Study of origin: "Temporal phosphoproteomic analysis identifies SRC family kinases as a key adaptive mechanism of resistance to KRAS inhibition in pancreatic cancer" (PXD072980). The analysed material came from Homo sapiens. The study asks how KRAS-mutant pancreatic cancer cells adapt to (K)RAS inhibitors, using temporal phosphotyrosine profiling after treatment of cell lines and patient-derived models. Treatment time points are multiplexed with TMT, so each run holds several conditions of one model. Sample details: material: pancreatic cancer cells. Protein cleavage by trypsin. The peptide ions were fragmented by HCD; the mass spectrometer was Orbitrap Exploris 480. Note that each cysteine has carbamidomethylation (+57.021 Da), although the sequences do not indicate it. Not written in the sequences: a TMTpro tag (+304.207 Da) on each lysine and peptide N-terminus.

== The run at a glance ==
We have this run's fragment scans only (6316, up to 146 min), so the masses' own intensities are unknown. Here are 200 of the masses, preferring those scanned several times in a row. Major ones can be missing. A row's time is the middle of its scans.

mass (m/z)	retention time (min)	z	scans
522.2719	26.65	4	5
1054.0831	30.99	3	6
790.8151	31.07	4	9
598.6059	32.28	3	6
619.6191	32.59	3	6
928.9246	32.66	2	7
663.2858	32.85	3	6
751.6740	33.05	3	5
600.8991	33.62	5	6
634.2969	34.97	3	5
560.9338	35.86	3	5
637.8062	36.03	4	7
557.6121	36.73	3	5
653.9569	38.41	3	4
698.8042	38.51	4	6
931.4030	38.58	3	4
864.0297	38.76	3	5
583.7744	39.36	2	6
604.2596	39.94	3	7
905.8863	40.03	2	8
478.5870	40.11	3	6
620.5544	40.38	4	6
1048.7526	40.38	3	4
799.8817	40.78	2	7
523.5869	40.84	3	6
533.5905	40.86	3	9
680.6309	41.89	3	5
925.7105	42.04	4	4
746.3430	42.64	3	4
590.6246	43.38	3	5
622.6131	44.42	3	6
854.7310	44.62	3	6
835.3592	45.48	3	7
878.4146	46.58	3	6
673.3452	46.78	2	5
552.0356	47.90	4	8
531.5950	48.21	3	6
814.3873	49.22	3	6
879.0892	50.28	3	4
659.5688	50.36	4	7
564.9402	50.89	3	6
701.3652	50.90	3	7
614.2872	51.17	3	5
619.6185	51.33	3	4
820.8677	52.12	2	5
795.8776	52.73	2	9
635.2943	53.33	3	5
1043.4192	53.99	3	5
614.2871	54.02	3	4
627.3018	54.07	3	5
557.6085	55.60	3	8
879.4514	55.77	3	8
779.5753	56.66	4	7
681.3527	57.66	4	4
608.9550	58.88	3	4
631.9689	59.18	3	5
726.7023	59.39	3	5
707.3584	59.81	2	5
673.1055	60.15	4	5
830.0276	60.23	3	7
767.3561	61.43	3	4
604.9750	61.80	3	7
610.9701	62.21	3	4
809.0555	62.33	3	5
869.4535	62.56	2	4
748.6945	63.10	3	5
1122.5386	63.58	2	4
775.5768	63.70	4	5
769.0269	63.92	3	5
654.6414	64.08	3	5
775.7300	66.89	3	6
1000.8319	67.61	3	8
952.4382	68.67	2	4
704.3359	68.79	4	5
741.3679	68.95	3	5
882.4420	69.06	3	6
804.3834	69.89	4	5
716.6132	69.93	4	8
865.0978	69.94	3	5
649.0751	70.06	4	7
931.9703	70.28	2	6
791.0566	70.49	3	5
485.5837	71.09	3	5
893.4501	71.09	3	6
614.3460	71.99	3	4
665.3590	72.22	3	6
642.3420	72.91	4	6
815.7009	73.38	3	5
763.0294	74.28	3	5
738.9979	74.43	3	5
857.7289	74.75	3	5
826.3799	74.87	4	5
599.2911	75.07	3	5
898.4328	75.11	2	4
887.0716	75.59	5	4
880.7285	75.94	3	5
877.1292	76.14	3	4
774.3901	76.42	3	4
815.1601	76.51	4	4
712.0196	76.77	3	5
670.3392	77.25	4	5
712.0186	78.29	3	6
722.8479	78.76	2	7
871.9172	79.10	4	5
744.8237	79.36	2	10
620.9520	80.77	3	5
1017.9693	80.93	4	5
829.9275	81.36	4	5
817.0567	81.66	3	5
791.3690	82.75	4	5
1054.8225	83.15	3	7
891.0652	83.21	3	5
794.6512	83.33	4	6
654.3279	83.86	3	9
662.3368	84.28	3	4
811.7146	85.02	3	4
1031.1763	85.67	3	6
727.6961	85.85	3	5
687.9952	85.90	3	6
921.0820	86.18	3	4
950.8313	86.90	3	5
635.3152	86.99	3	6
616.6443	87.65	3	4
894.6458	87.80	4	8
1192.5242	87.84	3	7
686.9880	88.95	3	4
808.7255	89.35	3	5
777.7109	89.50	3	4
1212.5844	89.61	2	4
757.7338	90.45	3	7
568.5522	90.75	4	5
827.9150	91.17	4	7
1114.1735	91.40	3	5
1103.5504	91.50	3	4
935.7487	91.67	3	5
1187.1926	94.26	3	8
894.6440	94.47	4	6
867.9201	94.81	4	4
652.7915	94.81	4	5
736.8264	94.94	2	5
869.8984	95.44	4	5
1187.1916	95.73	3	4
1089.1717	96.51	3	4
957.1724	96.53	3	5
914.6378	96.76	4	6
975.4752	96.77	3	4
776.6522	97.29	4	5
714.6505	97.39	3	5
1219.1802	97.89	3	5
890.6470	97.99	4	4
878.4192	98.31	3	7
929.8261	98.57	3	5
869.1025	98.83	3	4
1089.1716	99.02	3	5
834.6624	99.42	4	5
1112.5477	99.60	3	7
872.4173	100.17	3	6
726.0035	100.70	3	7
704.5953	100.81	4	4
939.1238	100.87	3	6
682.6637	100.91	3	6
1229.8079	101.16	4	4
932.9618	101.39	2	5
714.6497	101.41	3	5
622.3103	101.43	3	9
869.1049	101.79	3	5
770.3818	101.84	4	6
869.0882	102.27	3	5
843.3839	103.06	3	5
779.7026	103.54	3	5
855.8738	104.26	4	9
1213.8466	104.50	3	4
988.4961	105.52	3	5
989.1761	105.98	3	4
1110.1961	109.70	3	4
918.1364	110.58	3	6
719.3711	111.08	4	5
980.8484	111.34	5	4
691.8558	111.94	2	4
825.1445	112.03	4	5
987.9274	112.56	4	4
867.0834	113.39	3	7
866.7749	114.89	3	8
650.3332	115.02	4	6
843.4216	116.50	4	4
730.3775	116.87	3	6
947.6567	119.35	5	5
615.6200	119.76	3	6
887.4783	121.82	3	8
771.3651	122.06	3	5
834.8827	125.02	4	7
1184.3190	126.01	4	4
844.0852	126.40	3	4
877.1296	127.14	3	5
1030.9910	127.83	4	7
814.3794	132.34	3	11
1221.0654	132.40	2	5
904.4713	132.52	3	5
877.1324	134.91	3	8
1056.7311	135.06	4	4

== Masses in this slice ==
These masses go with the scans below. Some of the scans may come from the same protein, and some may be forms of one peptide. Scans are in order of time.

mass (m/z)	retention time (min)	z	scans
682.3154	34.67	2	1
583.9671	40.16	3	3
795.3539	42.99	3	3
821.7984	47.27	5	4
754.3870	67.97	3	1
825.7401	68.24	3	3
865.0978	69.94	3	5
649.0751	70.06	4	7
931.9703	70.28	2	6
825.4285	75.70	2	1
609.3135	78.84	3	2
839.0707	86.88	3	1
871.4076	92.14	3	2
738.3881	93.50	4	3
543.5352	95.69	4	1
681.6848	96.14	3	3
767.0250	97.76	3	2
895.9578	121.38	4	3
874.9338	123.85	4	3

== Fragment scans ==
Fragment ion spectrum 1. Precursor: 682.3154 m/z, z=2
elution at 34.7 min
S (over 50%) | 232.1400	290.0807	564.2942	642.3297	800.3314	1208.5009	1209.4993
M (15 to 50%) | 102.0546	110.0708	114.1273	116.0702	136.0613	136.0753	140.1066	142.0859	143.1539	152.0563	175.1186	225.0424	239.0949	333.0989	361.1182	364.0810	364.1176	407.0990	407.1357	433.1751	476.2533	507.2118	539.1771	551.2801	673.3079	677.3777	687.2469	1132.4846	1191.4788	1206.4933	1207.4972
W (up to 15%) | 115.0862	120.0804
Peaks accounted for: 136.0753 is imm. Y | 175.1186 is y1 | 232.1400 is y2 | 564.2942 is b3 | 673.3079 is prec-H2O^2 | 677.3777 is b4 | 687.2469 is y5 | 800.3314 is y6 | 1132.4846 is b7
Leading candidate: SGDLPY(ph)DGR
Match confidence: very strong
Source protein: Lipolysis-stimulated lipoprotein receptor (LSR, Q86X29)

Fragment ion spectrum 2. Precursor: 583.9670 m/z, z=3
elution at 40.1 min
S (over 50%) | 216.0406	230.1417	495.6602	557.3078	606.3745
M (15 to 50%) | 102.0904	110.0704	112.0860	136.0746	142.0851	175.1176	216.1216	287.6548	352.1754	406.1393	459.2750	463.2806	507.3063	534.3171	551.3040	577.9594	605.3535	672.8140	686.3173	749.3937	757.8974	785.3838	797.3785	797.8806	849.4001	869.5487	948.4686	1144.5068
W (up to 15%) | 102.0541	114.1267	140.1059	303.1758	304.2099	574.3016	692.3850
Peaks accounted for: 102.0541 is imm. E | 112.0860 is imm. R-NH3 | 136.0746 is imm. Y | 175.1176 is y1 | 216.0406 is imm. Y(ph) | 230.1417 is y3^2 | 287.6548 is y4^2 | 352.1754 is y5^2 | 459.2750 is y3 | 507.3063 is b2 | 551.3040 is prec-H3PO4^3 | 574.3016 is y4 | 577.9594 is prec-H2O^3 | 606.3745 is b3 | 672.8140 is y10^2 | 686.3173 is y5-NH3 | 785.3838 is y6-NH3 | 849.4001 is b4 | 948.4686 is b5 | 1144.5068 is y8
Leading candidate: TTVY(ph)VVEDQRR
Match confidence: very strong
Source protein: Cysteine-rich and transmembrane domain-containing protein 1 (CYSTM1, Q9H1C7)

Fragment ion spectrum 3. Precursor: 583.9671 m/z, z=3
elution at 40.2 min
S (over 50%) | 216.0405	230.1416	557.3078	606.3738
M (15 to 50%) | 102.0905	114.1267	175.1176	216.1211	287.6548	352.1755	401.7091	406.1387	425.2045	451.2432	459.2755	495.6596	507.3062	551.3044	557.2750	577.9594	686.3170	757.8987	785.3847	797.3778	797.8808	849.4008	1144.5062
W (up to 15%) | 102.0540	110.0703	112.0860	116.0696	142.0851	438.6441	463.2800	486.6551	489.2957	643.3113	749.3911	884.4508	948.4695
Same precursor as scan 2 and at about the same time. The peaks in common include scan 2's b4, b5, y1, y3, y3^2, y4^2, y5^2 and y8.
Peaks accounted for: 102.0540 is imm. E | 112.0860 is imm. R-NH3 | 175.1176 is y1 | 216.0405 is imm. Y(ph) | 230.1416 is y3^2 | 287.6548 is y4^2 | 352.1755 is y5^2 | 401.7091 is y6^2 | 451.2432 is y7^2 | 459.2755 is y3 | 489.2957 is b2-H2O | 507.3062 is b2 | 551.3044 is prec-H3PO4^3 | 557.2750 is y4-NH3 | 577.9594 is prec-H2O^3 | 606.3738 is b3 | 686.3170 is y5-NH3 | 785.3847 is y6-NH3 | 849.4008 is b4 | 884.4508 is y7-NH3 | 948.4695 is b5 | 1144.5062 is y8
Leading candidate: TTVY(ph)VVEDQRR
Match confidence: very strong
Source protein: Cysteine-rich and transmembrane domain-containing protein 1 (CYSTM1, Q9H1C7)

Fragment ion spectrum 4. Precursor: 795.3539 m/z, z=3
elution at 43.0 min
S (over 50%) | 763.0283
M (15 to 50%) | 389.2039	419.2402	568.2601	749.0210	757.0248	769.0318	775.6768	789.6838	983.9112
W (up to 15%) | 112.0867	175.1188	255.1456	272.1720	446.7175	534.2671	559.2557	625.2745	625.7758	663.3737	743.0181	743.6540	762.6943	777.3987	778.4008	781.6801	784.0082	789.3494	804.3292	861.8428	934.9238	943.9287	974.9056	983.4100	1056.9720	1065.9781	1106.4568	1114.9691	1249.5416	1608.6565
Peaks accounted for: 112.0867 is imm. R-NH3 | 175.1188 is y1 | 255.1456 is y2-NH3 | 272.1720 is y2 | 389.2039 is y6^2 | 419.2402 is y3 | 446.7175 is y7^2 | 534.2671 is y4 | 568.2601 is y9^2 | 625.2745 is b7^2 | 625.7758 is y10^2 | 663.3737 is b3 | 762.6943 is prec-H3PO4^3 | 777.3987 is y6 | 778.4008 is b4 | 789.3494 is prec-H2O^3 | 789.6838 is prec-NH3^3 | 804.3292 is b10^2 | 974.9056 is b13-NH3^2 | 983.4100 is b13^2 | 1249.5416 is b7
Leading candidate: SRDDLY(ph)DQDDSRDFPR
Match confidence: very strong
Source protein: Lipolysis-stimulated lipoprotein receptor (LSR, Q86X29)

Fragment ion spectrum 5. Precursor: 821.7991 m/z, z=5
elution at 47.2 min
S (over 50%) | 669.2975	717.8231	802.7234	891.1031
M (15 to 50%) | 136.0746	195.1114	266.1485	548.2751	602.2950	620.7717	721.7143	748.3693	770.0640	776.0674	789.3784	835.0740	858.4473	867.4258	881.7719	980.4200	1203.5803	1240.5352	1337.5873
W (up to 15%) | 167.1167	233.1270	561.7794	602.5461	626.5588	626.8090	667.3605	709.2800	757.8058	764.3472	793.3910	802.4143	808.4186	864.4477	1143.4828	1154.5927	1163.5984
Peaks accounted for: 136.0746 is imm. Y | 167.1167 is int. PP-CO | 195.1114 is int. PP | 266.1485 is int. PPA | 548.2751 is y5 | 620.7717 is y11^2 | 667.3605 is b11^3 | 669.2975 is y12^2 | 717.8231 is y13^2 | 721.7143 is b12^3 | 764.3472 is y7 | 802.7234 is b13^3 | 835.0740 is b14^3 | 867.4258 is b15^3 | 891.1031 is b16^3 | 980.4200 is y9 | 1143.4828 is y10 | 1203.5803 is b13^2 | 1240.5352 is y11 | 1337.5873 is y12
Leading candidate: RRPHKEEEEEAYY(ph)PPAPPPYSETDSQASR
Match confidence: weak
Could also be: RRPHKEEEEEAY(ph)YPPAPPPYSETDSQASR (weak)
Same sequence; the site is what is uncertain.
Source protein: Lipolysis-stimulated lipoprotein receptor (LSR, Q86X29)

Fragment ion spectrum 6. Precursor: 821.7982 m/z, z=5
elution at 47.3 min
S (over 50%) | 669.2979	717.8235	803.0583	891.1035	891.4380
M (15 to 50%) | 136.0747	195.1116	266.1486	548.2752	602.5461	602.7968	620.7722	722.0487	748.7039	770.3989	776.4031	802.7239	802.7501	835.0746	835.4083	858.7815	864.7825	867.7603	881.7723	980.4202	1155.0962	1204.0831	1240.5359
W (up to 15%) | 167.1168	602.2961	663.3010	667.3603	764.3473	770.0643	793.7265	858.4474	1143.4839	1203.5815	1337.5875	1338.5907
Peaks accounted for: 136.0747 is imm. Y | 167.1168 is int. PP-CO | 195.1116 is int. PP | 266.1486 is int. PPA | 548.2752 is y5 | 620.7722 is y11^2 | 663.3010 is y6 | 667.3603 is b11^3 | 669.2979 is y12^2 | 717.8235 is y13^2 | 764.3473 is y7 | 802.7239 is b13^3 | 803.0583 is b13^3 iso1 | 835.0746 is b14^3 | 835.4083 is b14^3 iso1 | 891.1035 is b16^3 | 891.4380 is b16^3 iso1 | 980.4202 is y9 | 1143.4839 is y10 | 1203.5815 is b13^2 | 1204.0831 is b13^2 iso1 | 1240.5359 is y11 | 1337.5875 is y12 | 1338.5907 is y12 iso1
Leading candidate: RRPHKEEEEEAYY(ph)PPAPPPYSETDSQASR
Match confidence: weak
Could also be: RRPHKEEEEEAY(ph)YPPAPPPYSETDSQASR (weak)
Same sequence; the site is what is uncertain.
Source protein: Lipolysis-stimulated lipoprotein receptor (LSR, Q86X29)

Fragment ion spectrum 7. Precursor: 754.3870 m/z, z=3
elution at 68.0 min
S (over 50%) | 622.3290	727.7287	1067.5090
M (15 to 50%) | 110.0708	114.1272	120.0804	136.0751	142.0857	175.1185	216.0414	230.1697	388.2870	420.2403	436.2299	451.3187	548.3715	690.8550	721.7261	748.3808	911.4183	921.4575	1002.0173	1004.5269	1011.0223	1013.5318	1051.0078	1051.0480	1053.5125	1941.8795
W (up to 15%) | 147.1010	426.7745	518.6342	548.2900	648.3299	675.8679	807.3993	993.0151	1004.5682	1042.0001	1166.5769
Peaks accounted for: 120.0804 is imm. F | 136.0751 is imm. Y | 175.1185 is y1 | 216.0414 is imm. Y(ph) | 420.2403 is b1 | 426.7745 is b2^2 | 436.2299 is y4 | 548.2900 is b3^2 | 622.3290 is y6 | 675.8679 is b6^2 | 721.7261 is prec-H3PO4^3 | 748.3808 is prec-H2O^3 | 911.4183 is y9 | 921.4575 is y14^2 | 1067.5090 is y11 | 1166.5769 is y12
Leading candidate: DKY(ph)VGVSSDSVGGFR
Match confidence: very strong
Source protein: Clathrin interactor 1 (CLINT1, Q14677)

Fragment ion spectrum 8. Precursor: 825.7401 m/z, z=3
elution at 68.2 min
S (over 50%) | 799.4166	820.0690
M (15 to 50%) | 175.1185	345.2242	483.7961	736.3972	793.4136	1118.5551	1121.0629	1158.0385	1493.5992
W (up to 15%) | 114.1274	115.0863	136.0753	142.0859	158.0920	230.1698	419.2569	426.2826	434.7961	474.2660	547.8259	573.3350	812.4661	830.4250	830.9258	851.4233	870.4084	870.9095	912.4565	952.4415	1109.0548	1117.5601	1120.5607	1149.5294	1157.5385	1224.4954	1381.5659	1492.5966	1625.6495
Peaks accounted for: 136.0753 is imm. Y | 158.0920 is y1-NH3 | 175.1185 is y1 | 345.2242 is y3 | 419.2569 is b1 | 426.2826 is b2^2 | 474.2660 is y4 | 483.7961 is b3^2 | 547.8259 is b4^2 | 573.3350 is y5 | 736.3972 is y6 | 820.0690 is prec-NH3^3 | 851.4233 is y7 | 870.4084 is b9^2 | 870.9095 is b9^2 iso1 | 1381.5659 is y11 | 1492.5966 is y12-NH3 | 1493.5992 is y12-NH3 iso1
Leading candidate: NKDQGTY(ph)EDYVEGLR
Match confidence: very strong
Source protein: Myosin light polypeptide 6 (MYL6, P60660)

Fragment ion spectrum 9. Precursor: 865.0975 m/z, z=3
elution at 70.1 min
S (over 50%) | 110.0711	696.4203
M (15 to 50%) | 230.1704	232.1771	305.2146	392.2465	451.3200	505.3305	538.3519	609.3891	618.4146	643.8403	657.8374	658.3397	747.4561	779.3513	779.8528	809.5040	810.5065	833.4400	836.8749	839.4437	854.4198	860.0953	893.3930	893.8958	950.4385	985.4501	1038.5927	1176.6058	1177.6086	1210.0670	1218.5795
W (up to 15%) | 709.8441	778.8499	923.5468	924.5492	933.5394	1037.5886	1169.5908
Peaks accounted for: 110.0711 is imm. H | 305.2146 is cleaved tag | 392.2465 is b1 | 451.3200 is y1 | 505.3305 is b2 | 538.3519 is y2 | 609.3891 is y3 | 618.4146 is b3 | 696.4203 is y4 | 747.4561 is b4 | 778.8499 is b10^2 | 779.3513 is b10^2 iso1 | 779.8528 is b10^2 iso2 | 809.5040 is y5 | 923.5468 is y6 | 924.5492 is y6 iso1 | 1037.5886 is y7 | 1176.6058 is b8
Leading candidate: SLLEGQEDHY(ph)NNLSASK
Match confidence: very strong
Source protein: Keratin, type I cytoskeletal 19 (KRT19, P08727) (or a close relative)

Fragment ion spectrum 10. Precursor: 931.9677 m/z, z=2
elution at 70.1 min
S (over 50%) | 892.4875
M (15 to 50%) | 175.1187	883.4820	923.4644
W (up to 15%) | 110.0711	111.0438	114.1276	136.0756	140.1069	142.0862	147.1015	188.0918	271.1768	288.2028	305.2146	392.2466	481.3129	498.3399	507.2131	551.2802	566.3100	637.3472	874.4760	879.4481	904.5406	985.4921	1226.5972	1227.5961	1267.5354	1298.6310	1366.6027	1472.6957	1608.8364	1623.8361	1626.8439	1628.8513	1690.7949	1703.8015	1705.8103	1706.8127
Peaks accounted for: 136.0756 is imm. Y | 175.1187 is y1 | 271.1768 is y2-NH3 | 288.2028 is y2 | 305.2146 is cleaved tag | 392.2466 is b1 | 481.3129 is y4-NH3 | 498.3399 is y4 | 566.3100 is b3 | 637.3472 is b4 | 879.4481 is b7 | 923.4644 is prec-NH3^2 | 1226.5972 is y11
Leading candidate: SSSAGGQGSY(ph)VPLLR
Match confidence: strong
Could also be: SSSAGGQGS(ph)YVPLLR (very weak)
Same sequence; the site is what is uncertain.
Source protein: Lipolysis-stimulated lipoprotein receptor (LSR, Q86X29)

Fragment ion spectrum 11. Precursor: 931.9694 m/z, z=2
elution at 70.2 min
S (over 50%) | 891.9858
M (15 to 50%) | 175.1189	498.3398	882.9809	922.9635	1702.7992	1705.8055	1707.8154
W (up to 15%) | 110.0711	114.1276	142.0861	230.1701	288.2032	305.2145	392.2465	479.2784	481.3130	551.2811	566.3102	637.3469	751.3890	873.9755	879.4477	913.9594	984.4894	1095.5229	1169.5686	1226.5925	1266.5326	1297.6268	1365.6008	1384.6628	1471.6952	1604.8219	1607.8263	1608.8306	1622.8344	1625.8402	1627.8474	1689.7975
The same precursor as scan 10 and at about the same time. Shared peaks include that scan's b1, b3, b4, b7, y1, y2, y4 and y11.
Peaks accounted for: 175.1189 is y1 | 288.2032 is y2 | 305.2145 is cleaved tag | 392.2465 is b1 | 479.2784 is b2 | 481.3130 is y4-NH3 | 498.3398 is y4 | 566.3102 is b3 | 637.3469 is b4 | 751.3890 is b6 | 879.4477 is b7 | 882.9809 is prec-H3PO4^2 | 922.9635 is prec-H2O^2 | 984.4894 is y8 | 1095.5229 is y9-NH3 | 1169.5686 is y10 | 1226.5925 is y11 | 1266.5326 is b10 | 1297.6268 is y12 | 1365.6008 is b11 | 1384.6628 is y13 | 1471.6952 is y14
Leading candidate: SSSAGGQGSY(ph)VPLLR
Match confidence: very strong
Source protein: Lipolysis-stimulated lipoprotein receptor (LSR, Q86X29)

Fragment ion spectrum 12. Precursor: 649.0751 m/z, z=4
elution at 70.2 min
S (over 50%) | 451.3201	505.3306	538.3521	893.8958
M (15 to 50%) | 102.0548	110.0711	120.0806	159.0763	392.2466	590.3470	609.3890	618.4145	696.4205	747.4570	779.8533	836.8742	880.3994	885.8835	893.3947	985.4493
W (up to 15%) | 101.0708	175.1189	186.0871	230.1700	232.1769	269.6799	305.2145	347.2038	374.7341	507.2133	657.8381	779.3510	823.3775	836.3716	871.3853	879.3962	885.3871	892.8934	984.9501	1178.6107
Same neutral mass as scan 9, at another charge and at about the same time. The peaks in common include that scan's b1, b2, b3, b4, y1, y2, y3 and y4.
Peaks accounted for: 101.0708 is imm. Q | 102.0548 is imm. E | 110.0711 is imm. H | 159.0763 is int. SA | 186.0871 is int. GQ | 269.6799 is y2^2 | 305.2145 is cleaved tag | 392.2466 is b1 | 451.3201 is y1 | 505.3306 is b2 | 538.3521 is y2 | 609.3890 is y3 | 618.4145 is b3 | 696.4205 is y4 | 747.4570 is b4 | 892.8934 is b12^2
Leading candidate: SLLEGQEDHY(ph)NNLSASK
Match confidence: very strong
Source protein: Keratin, type I cytoskeletal 19 (KRT19, P08727) (or a close relative)

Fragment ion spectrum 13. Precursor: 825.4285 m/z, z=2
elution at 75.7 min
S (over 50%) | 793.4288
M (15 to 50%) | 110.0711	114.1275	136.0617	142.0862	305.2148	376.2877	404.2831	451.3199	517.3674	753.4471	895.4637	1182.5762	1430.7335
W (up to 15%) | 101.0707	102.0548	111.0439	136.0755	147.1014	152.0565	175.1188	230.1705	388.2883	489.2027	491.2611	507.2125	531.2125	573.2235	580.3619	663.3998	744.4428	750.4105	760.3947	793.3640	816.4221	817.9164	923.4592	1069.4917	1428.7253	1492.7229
Peaks accounted for: 102.0548 is imm. E | 136.0755 is imm. Y | 305.2148 is cleaved tag | 376.2877 is a1 | 404.2831 is b1 | 451.3199 is y1 | 517.3674 is b2 | 580.3619 is y2 | 663.3998 is y3-CH4SO | 760.3947 is b3 | 793.4288 is prec-CH4SO^2 | 816.4221 is prec-H2O^2 | 895.4637 is a4 | 923.4592 is b4 | 1069.4917 is y5-CH4SO | 1182.5762 is y6-CH4SO
Leading candidate: VLY(ph)YM(ox)EK
Match confidence: strong
Source protein: Lipolysis-stimulated lipoprotein receptor (LSR, Q86X29)

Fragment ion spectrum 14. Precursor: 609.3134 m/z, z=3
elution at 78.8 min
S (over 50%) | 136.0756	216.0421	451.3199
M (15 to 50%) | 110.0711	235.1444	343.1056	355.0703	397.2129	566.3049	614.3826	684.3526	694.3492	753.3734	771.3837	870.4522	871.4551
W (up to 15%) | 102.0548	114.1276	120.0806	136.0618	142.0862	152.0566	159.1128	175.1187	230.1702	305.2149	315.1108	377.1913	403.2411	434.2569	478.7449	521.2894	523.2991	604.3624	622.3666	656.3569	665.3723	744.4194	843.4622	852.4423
Peaks accounted for: 102.0548 is imm. E | 136.0756 is imm. Y | 216.0421 is imm. Y(ph) | 305.2149 is cleaved tag | 315.1108 is int. VY(ph)-CO | 343.1056 is int. VY(ph) | 397.2129 is y3^2 | 434.2569 is b1 | 451.3199 is y1 | 478.7449 is y4^2 | 521.2894 is b2 | 656.3569 is a3 | 684.3526 is b3 | 694.3492 is y2 | 753.3734 is b4-H2O | 771.3837 is b4 | 852.4423 is b5-H2O | 870.4522 is b5 | 871.4551 is b5 iso1
Leading candidate: ESYSVYVY(ph)K
Match confidence: strong
Source protein: Histone H2B type 1-D (H2BC5, P58876) (or a close relative)

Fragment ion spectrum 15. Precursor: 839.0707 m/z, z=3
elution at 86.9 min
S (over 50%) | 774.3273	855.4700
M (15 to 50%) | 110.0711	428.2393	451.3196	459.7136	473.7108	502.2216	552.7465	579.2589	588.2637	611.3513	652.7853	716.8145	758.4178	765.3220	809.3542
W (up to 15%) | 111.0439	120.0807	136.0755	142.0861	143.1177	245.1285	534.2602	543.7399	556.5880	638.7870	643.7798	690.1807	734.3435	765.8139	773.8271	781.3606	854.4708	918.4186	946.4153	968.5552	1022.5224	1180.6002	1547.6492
Peaks accounted for: 110.0711 is imm. H | 120.0807 is imm. F | 136.0755 is imm. Y | 245.1285 is int. PF | 428.2393 is y4^2 | 451.3196 is y1 | 473.7108 is b4^2 | 502.2216 is b5^2 | 543.7399 is b6-H2O^2 | 552.7465 is b6^2 | 579.2589 is b7-H2O^2 | 588.2637 is b7^2 | 611.3513 is y2 | 643.7798 is b8-H2O^2 | 652.7853 is b8^2 | 716.8145 is b9^2 | 758.4178 is y3 | 765.3220 is b10-H2O^2 | 765.8139 is b10-NH3^2 | 774.3273 is b10^2 | 781.3606 is a3 | 809.3542 is b3 | 855.4700 is y4 | 918.4186 is a4 | 946.4153 is b4 | 968.5552 is y5 | 1547.6492 is b10
Leading candidate: Y(ph)NFHGTAEQDLPFCK
Match confidence: very strong
Source protein: Tyrosine-protein kinase CSK (CSK, P41240)

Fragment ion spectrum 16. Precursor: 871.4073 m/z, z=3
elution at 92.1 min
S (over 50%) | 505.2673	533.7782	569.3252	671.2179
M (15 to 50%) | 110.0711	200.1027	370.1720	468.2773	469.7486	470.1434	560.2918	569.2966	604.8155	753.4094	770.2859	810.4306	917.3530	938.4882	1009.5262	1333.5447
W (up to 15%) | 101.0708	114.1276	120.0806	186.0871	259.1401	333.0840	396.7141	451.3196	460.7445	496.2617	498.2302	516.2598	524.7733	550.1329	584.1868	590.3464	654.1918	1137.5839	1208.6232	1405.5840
Peaks accounted for: 101.0708 is imm. Q | 110.0711 is imm. H | 120.0806 is imm. F | 186.0871 is int. GQ | 200.1027 is int. QA | 333.0840 is y2 | 370.1720 is int. PSGQ | 468.2773 is b1 | 470.1434 is y3 | 498.2302 is int. PSGQAG | 569.3252 is b2 | 584.1868 is y4 | 654.1918 is y5-NH3 | 671.2179 is y5 | 753.4094 is b4 | 770.2859 is y6 | 810.4306 is b5 | 917.3530 is y7 | 938.4882 is b6 | 1009.5262 is b7 | 1137.5839 is b9 | 1208.6232 is b10 | 1333.5447 is y11
Leading candidate: YTPSGQAGAAASESLFVSNHAY(ph)
Match confidence: very strong
Source protein: Fructose-bisphosphate aldolase A (ALDOA, P04075)

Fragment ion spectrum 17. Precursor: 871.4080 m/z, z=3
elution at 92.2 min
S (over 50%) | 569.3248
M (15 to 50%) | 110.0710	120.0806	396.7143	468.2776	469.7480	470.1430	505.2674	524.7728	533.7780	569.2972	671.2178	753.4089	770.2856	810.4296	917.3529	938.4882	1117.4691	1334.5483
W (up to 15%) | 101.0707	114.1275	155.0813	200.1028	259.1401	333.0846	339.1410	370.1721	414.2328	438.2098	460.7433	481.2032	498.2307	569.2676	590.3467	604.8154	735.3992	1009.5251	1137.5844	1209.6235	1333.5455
The same precursor as scan 16 and at about the same time. The peaks in common include scan 16's b7, b9, y2, y3, y5, y6, y7 and y11.
Peaks accounted for: 101.0707 is imm. Q | 110.0710 is imm. H | 120.0806 is imm. F | 200.1028 is int. QA | 333.0846 is y2 | 339.1410 is int. SNH | 370.1721 is int. PSGQ | 438.2098 is int. VSNH | 468.2776 is b1 | 470.1430 is y3 | 498.2307 is int. PSGQAG | 569.3248 is b2 | 671.2178 is y5 | 735.3992 is b4-H2O | 753.4089 is b4 | 770.2856 is y6 | 810.4296 is b5 | 917.3529 is y7 | 938.4882 is b6 | 1009.5251 is b7 | 1117.4691 is y9 | 1137.5844 is b9 | 1333.5455 is y11 | 1334.5483 is y11 iso1
Leading candidate: YTPSGQAGAAASESLFVSNHAY(ph)
Match confidence: very strong
Source protein: Fructose-bisphosphate aldolase A (ALDOA, P04075)

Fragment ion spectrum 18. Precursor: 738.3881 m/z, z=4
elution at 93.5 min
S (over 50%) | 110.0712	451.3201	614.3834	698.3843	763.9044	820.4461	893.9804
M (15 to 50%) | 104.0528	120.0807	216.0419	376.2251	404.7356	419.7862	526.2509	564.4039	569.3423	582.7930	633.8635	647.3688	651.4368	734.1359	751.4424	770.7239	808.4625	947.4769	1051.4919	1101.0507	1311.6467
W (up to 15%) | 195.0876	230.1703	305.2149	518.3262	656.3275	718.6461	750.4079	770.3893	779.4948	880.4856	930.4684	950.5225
Peaks accounted for: 104.0528 is imm. M | 110.0712 is imm. H | 120.0807 is imm. F | 195.0876 is int. GH | 216.0419 is imm. Y(ph) | 305.2149 is cleaved tag | 376.2251 is y3^2 | 404.7356 is y4^2 | 419.7862 is b2^2 | 451.3201 is y1 | 526.2509 is y5^2 | 569.3423 is b5^2 | 582.7930 is y6^2 | 614.3834 is y2 | 633.8635 is b6^2 | 656.3275 is y7^2 | 698.3843 is b7^2 | 734.1359 is prec-NH3^4 | 751.4424 is y3 | 763.9044 is b8^2 | 808.4625 is y4 | 820.4461 is b9^2 | 893.9804 is b10^2 | 950.5225 is b11^2 | 1051.4919 is y5 | 1311.6467 is y7
Leading candidate: TKPSDEEMLFIY(ph)GHYK
Match confidence: very strong
Source protein: Acyl-CoA-binding protein (DBI, P07108)

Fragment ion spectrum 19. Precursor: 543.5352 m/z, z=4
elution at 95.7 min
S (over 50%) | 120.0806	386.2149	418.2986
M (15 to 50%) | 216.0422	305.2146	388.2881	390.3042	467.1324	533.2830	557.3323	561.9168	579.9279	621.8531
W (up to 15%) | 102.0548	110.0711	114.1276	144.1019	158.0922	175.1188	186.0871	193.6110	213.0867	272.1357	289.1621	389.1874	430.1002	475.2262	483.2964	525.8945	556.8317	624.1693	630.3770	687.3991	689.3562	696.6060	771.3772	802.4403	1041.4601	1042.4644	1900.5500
Peaks accounted for: 102.0548 is imm. E | 120.0806 is imm. F | 158.0922 is y1-NH3 | 175.1188 is y1 | 193.6110 is y3^2 | 213.0867 is int. PD | 216.0422 is imm. Y(ph) | 272.1357 is y2-NH3 | 289.1621 is y2 | 305.2146 is cleaved tag | 386.2149 is y3 | 390.3042 is a1 | 418.2986 is b1 | 430.1002 is int. GY(ph)E | 483.2964 is y5^2 | 533.2830 is y4 | 556.8317 is y6^2 | 630.3770 is b3 | 687.3991 is b4 | 771.3772 is y9^2 | 1041.4601 is b6-H2O | 1042.4644 is b6-H2O iso1
Leading candidate: LPDGY(ph)EFKFPNR
Match confidence: very strong
Source protein: Galectin-1 (LGALS1, P09382)

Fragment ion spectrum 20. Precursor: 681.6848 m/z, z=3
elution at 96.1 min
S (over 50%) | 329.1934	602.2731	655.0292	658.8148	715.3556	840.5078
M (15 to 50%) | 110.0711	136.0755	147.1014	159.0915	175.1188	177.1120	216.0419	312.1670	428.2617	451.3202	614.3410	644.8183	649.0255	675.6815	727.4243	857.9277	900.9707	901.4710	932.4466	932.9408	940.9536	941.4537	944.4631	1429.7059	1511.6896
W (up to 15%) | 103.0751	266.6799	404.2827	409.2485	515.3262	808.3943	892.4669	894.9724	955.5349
Peaks accounted for: 136.0755 is imm. Y | 159.0915 is imm. W | 175.1188 is y1 | 216.0419 is imm. Y(ph) | 266.6799 is b2^2 | 312.1670 is y3-NH3 | 329.1934 is y3 | 428.2617 is y4 | 515.3262 is b2-NH3 | 602.2731 is b7^2 | 614.3410 is y5 | 649.0255 is prec-H3PO4^3 | 658.8148 is b8^2 | 675.6815 is prec-H2O^3 | 715.3556 is b9^2 | 727.4243 is y6 | 808.3943 is b10^2 | 840.5078 is y7 | 857.9277 is b11^2 | 955.5349 is y8 | 1429.7059 is b9 | 1511.6896 is y12
Leading candidate: ARPSEY(ph)DLLWVPGR
Match confidence: very strong
Source protein: Partitioning defective 3 homolog B (PARD3B, Q8TEW8)

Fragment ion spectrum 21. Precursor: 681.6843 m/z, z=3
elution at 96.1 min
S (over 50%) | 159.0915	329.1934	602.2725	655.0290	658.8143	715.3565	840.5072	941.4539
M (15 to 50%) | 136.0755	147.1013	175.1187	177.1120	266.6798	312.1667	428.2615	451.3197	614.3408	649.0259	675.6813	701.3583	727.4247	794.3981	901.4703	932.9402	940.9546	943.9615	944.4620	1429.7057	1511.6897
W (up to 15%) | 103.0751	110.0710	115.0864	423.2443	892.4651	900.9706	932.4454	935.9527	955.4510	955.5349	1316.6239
Same precursor as scan 20 and at about the same time. Recurring here: that scan's y1, y3, y4, y5, y6, y7, y8 and y12.
Peaks accounted for: 136.0755 is imm. Y | 159.0915 is imm. W | 175.1187 is y1 | 266.6798 is b2^2 | 312.1667 is y3-NH3 | 329.1934 is y3 | 423.2443 is b5^2 | 428.2615 is y4 | 602.2725 is b7^2 | 614.3408 is y5 | 649.0259 is prec-H3PO4^3 | 658.8143 is b8^2 | 675.6813 is prec-H2O^3 | 715.3565 is b9^2 | 727.4247 is y6 | 840.5072 is y7 | 955.5349 is y8 | 1316.6239 is b8 | 1429.7057 is b9 | 1511.6897 is y12
Leading candidate: ARPSEY(ph)DLLWVPGR
Match confidence: very strong
Source protein: Partitioning defective 3 homolog B (PARD3B, Q8TEW8)

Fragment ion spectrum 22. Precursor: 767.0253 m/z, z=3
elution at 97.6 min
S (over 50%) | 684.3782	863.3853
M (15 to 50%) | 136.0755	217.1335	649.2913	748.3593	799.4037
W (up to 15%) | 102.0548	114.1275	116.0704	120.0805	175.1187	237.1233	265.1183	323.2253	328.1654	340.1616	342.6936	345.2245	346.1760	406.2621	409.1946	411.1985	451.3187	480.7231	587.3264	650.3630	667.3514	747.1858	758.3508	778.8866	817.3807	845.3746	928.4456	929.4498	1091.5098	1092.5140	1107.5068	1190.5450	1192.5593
Peaks accounted for: 102.0548 is imm. E | 120.0805 is imm. F | 136.0755 is imm. Y | 175.1187 is y1 | 237.1233 is int. TY-CO | 265.1183 is int. TY | 328.1654 is int. PFT-H2O | 340.1616 is int. PNQ | 342.6936 is y6^2 | 345.2245 is y3 | 346.1760 is int. PFT | 406.2621 is b1 | 411.1985 is int. PNQA | 587.3264 is y5 | 649.2913 is b2 | 667.3514 is y6-NH3 | 684.3782 is y6 | 748.3593 is b3 | 799.4037 is y7 | 817.3807 is y14-NH3^2 | 845.3746 is b4-H2O | 863.3853 is b4 | 928.4456 is y8 | 929.4498 is y8 iso1 | 1091.5098 is y9 | 1092.5140 is y9 iso1 | 1107.5068 is b6 | 1190.5450 is b7-H2O | 1192.5593 is y10
Leading candidate: TY(ph)VDPFTYEDPNQAVR
Match confidence: very strong
Source protein: Ephrin type-A receptor 4 (EPHA4, P54764)

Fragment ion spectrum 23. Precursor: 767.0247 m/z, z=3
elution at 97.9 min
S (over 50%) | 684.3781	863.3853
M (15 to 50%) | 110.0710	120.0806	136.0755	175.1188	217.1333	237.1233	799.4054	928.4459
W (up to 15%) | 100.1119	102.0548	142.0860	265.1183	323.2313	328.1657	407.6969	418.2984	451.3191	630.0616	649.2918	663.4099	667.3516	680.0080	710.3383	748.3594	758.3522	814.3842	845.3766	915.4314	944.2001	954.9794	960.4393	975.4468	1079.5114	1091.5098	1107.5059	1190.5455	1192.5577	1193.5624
Same precursor as scan 22 and at about the same time. Shared peaks include that scan's b4, b6, y1, y6, y7, y8, y9 and y10.
Peaks accounted for: 102.0548 is imm. E | 120.0806 is imm. F | 136.0755 is imm. Y | 175.1188 is y1 | 237.1233 is int. TY-CO | 265.1183 is int. TY | 649.2918 is b2 | 667.3516 is y6-NH3 | 684.3781 is y6 | 748.3594 is b3 | 799.4054 is y7 | 845.3766 is b4-H2O | 863.3853 is b4 | 928.4459 is y8 | 960.4393 is b5 | 1079.5114 is a6 | 1091.5098 is y9 | 1107.5059 is b6 | 1190.5455 is b7-H2O | 1192.5577 is y10 | 1193.5624 is y10 iso1
Leading candidate: TY(ph)VDPFTYEDPNQAVR
Match confidence: very strong
Source protein: Ephrin type-A receptor 4 (EPHA4, P54764)

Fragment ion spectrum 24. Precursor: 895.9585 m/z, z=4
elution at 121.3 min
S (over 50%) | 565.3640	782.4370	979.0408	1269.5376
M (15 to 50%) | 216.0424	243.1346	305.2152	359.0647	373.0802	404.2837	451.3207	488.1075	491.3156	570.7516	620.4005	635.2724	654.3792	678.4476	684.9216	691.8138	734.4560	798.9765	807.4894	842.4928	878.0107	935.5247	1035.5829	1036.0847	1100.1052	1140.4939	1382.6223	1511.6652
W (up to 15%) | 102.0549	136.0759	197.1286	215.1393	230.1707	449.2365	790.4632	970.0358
Peaks accounted for: 102.0549 is imm. E | 136.0759 is imm. Y | 215.1393 is int. EI-CO | 216.0424 is imm. Y(ph) | 243.1346 is int. EI | 305.2152 is cleaved tag | 359.0647 is int. DY(ph) | 373.0802 is int. Y(ph)E | 404.2837 is b1 | 451.3207 is y1 | 488.1075 is int. DY(ph)E | 491.3156 is b2 | 565.3640 is y2 | 620.4005 is y5^2 | 654.3792 is b3 | 678.4476 is y3 | 684.9216 is y6^2 | 734.4560 is y7^2 | 782.4370 is b4 | 790.4632 is y4-NH3 | 798.9765 is y8^2 | 807.4894 is y4 | 842.4928 is y9^2 | 878.0107 is y10^2 | 935.5247 is y11^2 | 970.0358 is y12-H2O^2 | 979.0408 is y12^2 | 1035.5829 is y13^2 | 1036.0847 is y13^2 iso1 | 1100.1052 is y14^2 | 1140.4939 is b6 | 1269.5376 is b7 | 1382.6223 is b8 | 1511.6652 is b9
Leading candidate: VSYQDY(ph)EIEISDASEVEKEINK
Match confidence: very strong
Source protein: Interferon-induced GTP-binding protein Mx1 (MX1, P20591)

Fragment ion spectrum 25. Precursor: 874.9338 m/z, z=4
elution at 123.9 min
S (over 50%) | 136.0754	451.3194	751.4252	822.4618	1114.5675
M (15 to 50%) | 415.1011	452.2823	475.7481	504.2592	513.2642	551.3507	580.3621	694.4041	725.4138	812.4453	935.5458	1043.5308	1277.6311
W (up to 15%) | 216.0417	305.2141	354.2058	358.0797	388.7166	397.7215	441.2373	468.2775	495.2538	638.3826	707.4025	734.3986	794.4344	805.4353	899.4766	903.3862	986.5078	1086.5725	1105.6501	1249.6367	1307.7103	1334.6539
Peaks accounted for: 136.0754 is imm. Y | 216.0417 is imm. Y(ph) | 305.2141 is cleaved tag | 358.0797 is int. GGY(ph) | 415.1011 is int. GGGY(ph) | 451.3194 is y1 | 452.2823 is b1 | 468.2775 is y6^2 | 551.3507 is b2 | 580.3621 is y2 | 638.3826 is b3 | 694.4041 is y3 | 707.4025 is b4-H2O | 725.4138 is b4 | 734.3986 is y4-NH3 | 751.4252 is y4 | 794.4344 is b5-H2O | 805.4353 is y5-NH3 | 812.4453 is b5 | 822.4618 is y5 | 899.4766 is b6 | 935.5458 is y6 | 986.5078 is b7 | 1043.5308 is b8 | 1086.5725 is a9 | 1105.6501 is y8 | 1114.5675 is b9 | 1249.6367 is a10 | 1277.6311 is b10 | 1307.7103 is y10 | 1334.6539 is b11
Leading candidate: FVSSSSSGAYGGGY(ph)GGVLTASDGLLAGNEK
Match confidence: strong
Could also be: FVSSSSSGAYGGGYGGVLT(ph)ASDGLLAGNEK (very weak)
Same sequence; the site is what is uncertain.
Source protein: Keratin, type I cytoskeletal 19 (KRT19, P08727) (or a close relative)

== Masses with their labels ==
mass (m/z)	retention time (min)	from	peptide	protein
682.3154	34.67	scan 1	SGDLPY(ph)DGR	LSR
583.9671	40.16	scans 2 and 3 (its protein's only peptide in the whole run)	TTVY(ph)VVEDQRR	CYSTM1 (rests on one peptide)
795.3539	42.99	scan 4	SRDDLY(ph)DQDDSRDFPR	LSR
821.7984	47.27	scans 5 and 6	RRPHKEEEEEAYY(ph)PPAPPPYSETDSQASR (site uncertain)	LSR
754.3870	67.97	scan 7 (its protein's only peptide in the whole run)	DKY(ph)VGVSSDSVGGFR	CLINT1 (rests on one peptide)
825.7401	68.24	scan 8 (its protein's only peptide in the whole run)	NKDQGTY(ph)EDYVEGLR	MYL6 (rests on one peptide)
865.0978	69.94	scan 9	SLLEGQEDHY(ph)NNLSASK	KRT19 (or a close relative)
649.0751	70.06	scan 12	SLLEGQEDHY(ph)NNLSASK	KRT19 (or a close relative)
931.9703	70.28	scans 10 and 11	SSSAGGQGSY(ph)VPLLR	LSR
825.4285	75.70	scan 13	VLY(ph)YM(ox)EK	LSR
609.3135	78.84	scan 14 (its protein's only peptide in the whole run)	ESYSVYVY(ph)K	H2BC5 (or a close relative) (rests on one peptide)
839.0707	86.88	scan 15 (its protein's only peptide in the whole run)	Y(ph)NFHGTAEQDLPFCK	CSK (rests on one peptide)
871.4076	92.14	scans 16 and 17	YTPSGQAGAAASESLFVSNHAY(ph)	ALDOA
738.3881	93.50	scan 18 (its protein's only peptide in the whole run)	TKPSDEEMLFIY(ph)GHYK	DBI (rests on one peptide)
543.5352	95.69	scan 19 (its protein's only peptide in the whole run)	LPDGY(ph)EFKFPNR	LGALS1 (rests on one peptide)
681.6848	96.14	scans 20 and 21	ARPSEY(ph)DLLWVPGR	PARD3B
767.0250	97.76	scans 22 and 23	TY(ph)VDPFTYEDPNQAVR	EPHA4
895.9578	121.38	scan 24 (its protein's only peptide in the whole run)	VSYQDY(ph)EIEISDASEVEKEINK	MX1 (rests on one peptide)
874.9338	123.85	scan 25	FVSSSSSGAYGGGY(ph)GGVLTASDGLLAGNEK (site uncertain)	KRT19 (or a close relative)

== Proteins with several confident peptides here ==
- Scans 1, 4, 5, 6, 10, 11 and 13: 5 peptides of Lipolysis-stimulated lipoprotein receptor (LSR, Q86X29). These scans cover residues 363-377, 404-410, 530-545, 581-589 and 604-632 of its 649 residues.
- Scans 9, 12 and 25: 2 peptides of Keratin, type I cytoskeletal 19 (KRT19, P08727). These scans cover residues 52-81 and 382-398 of its 400 residues.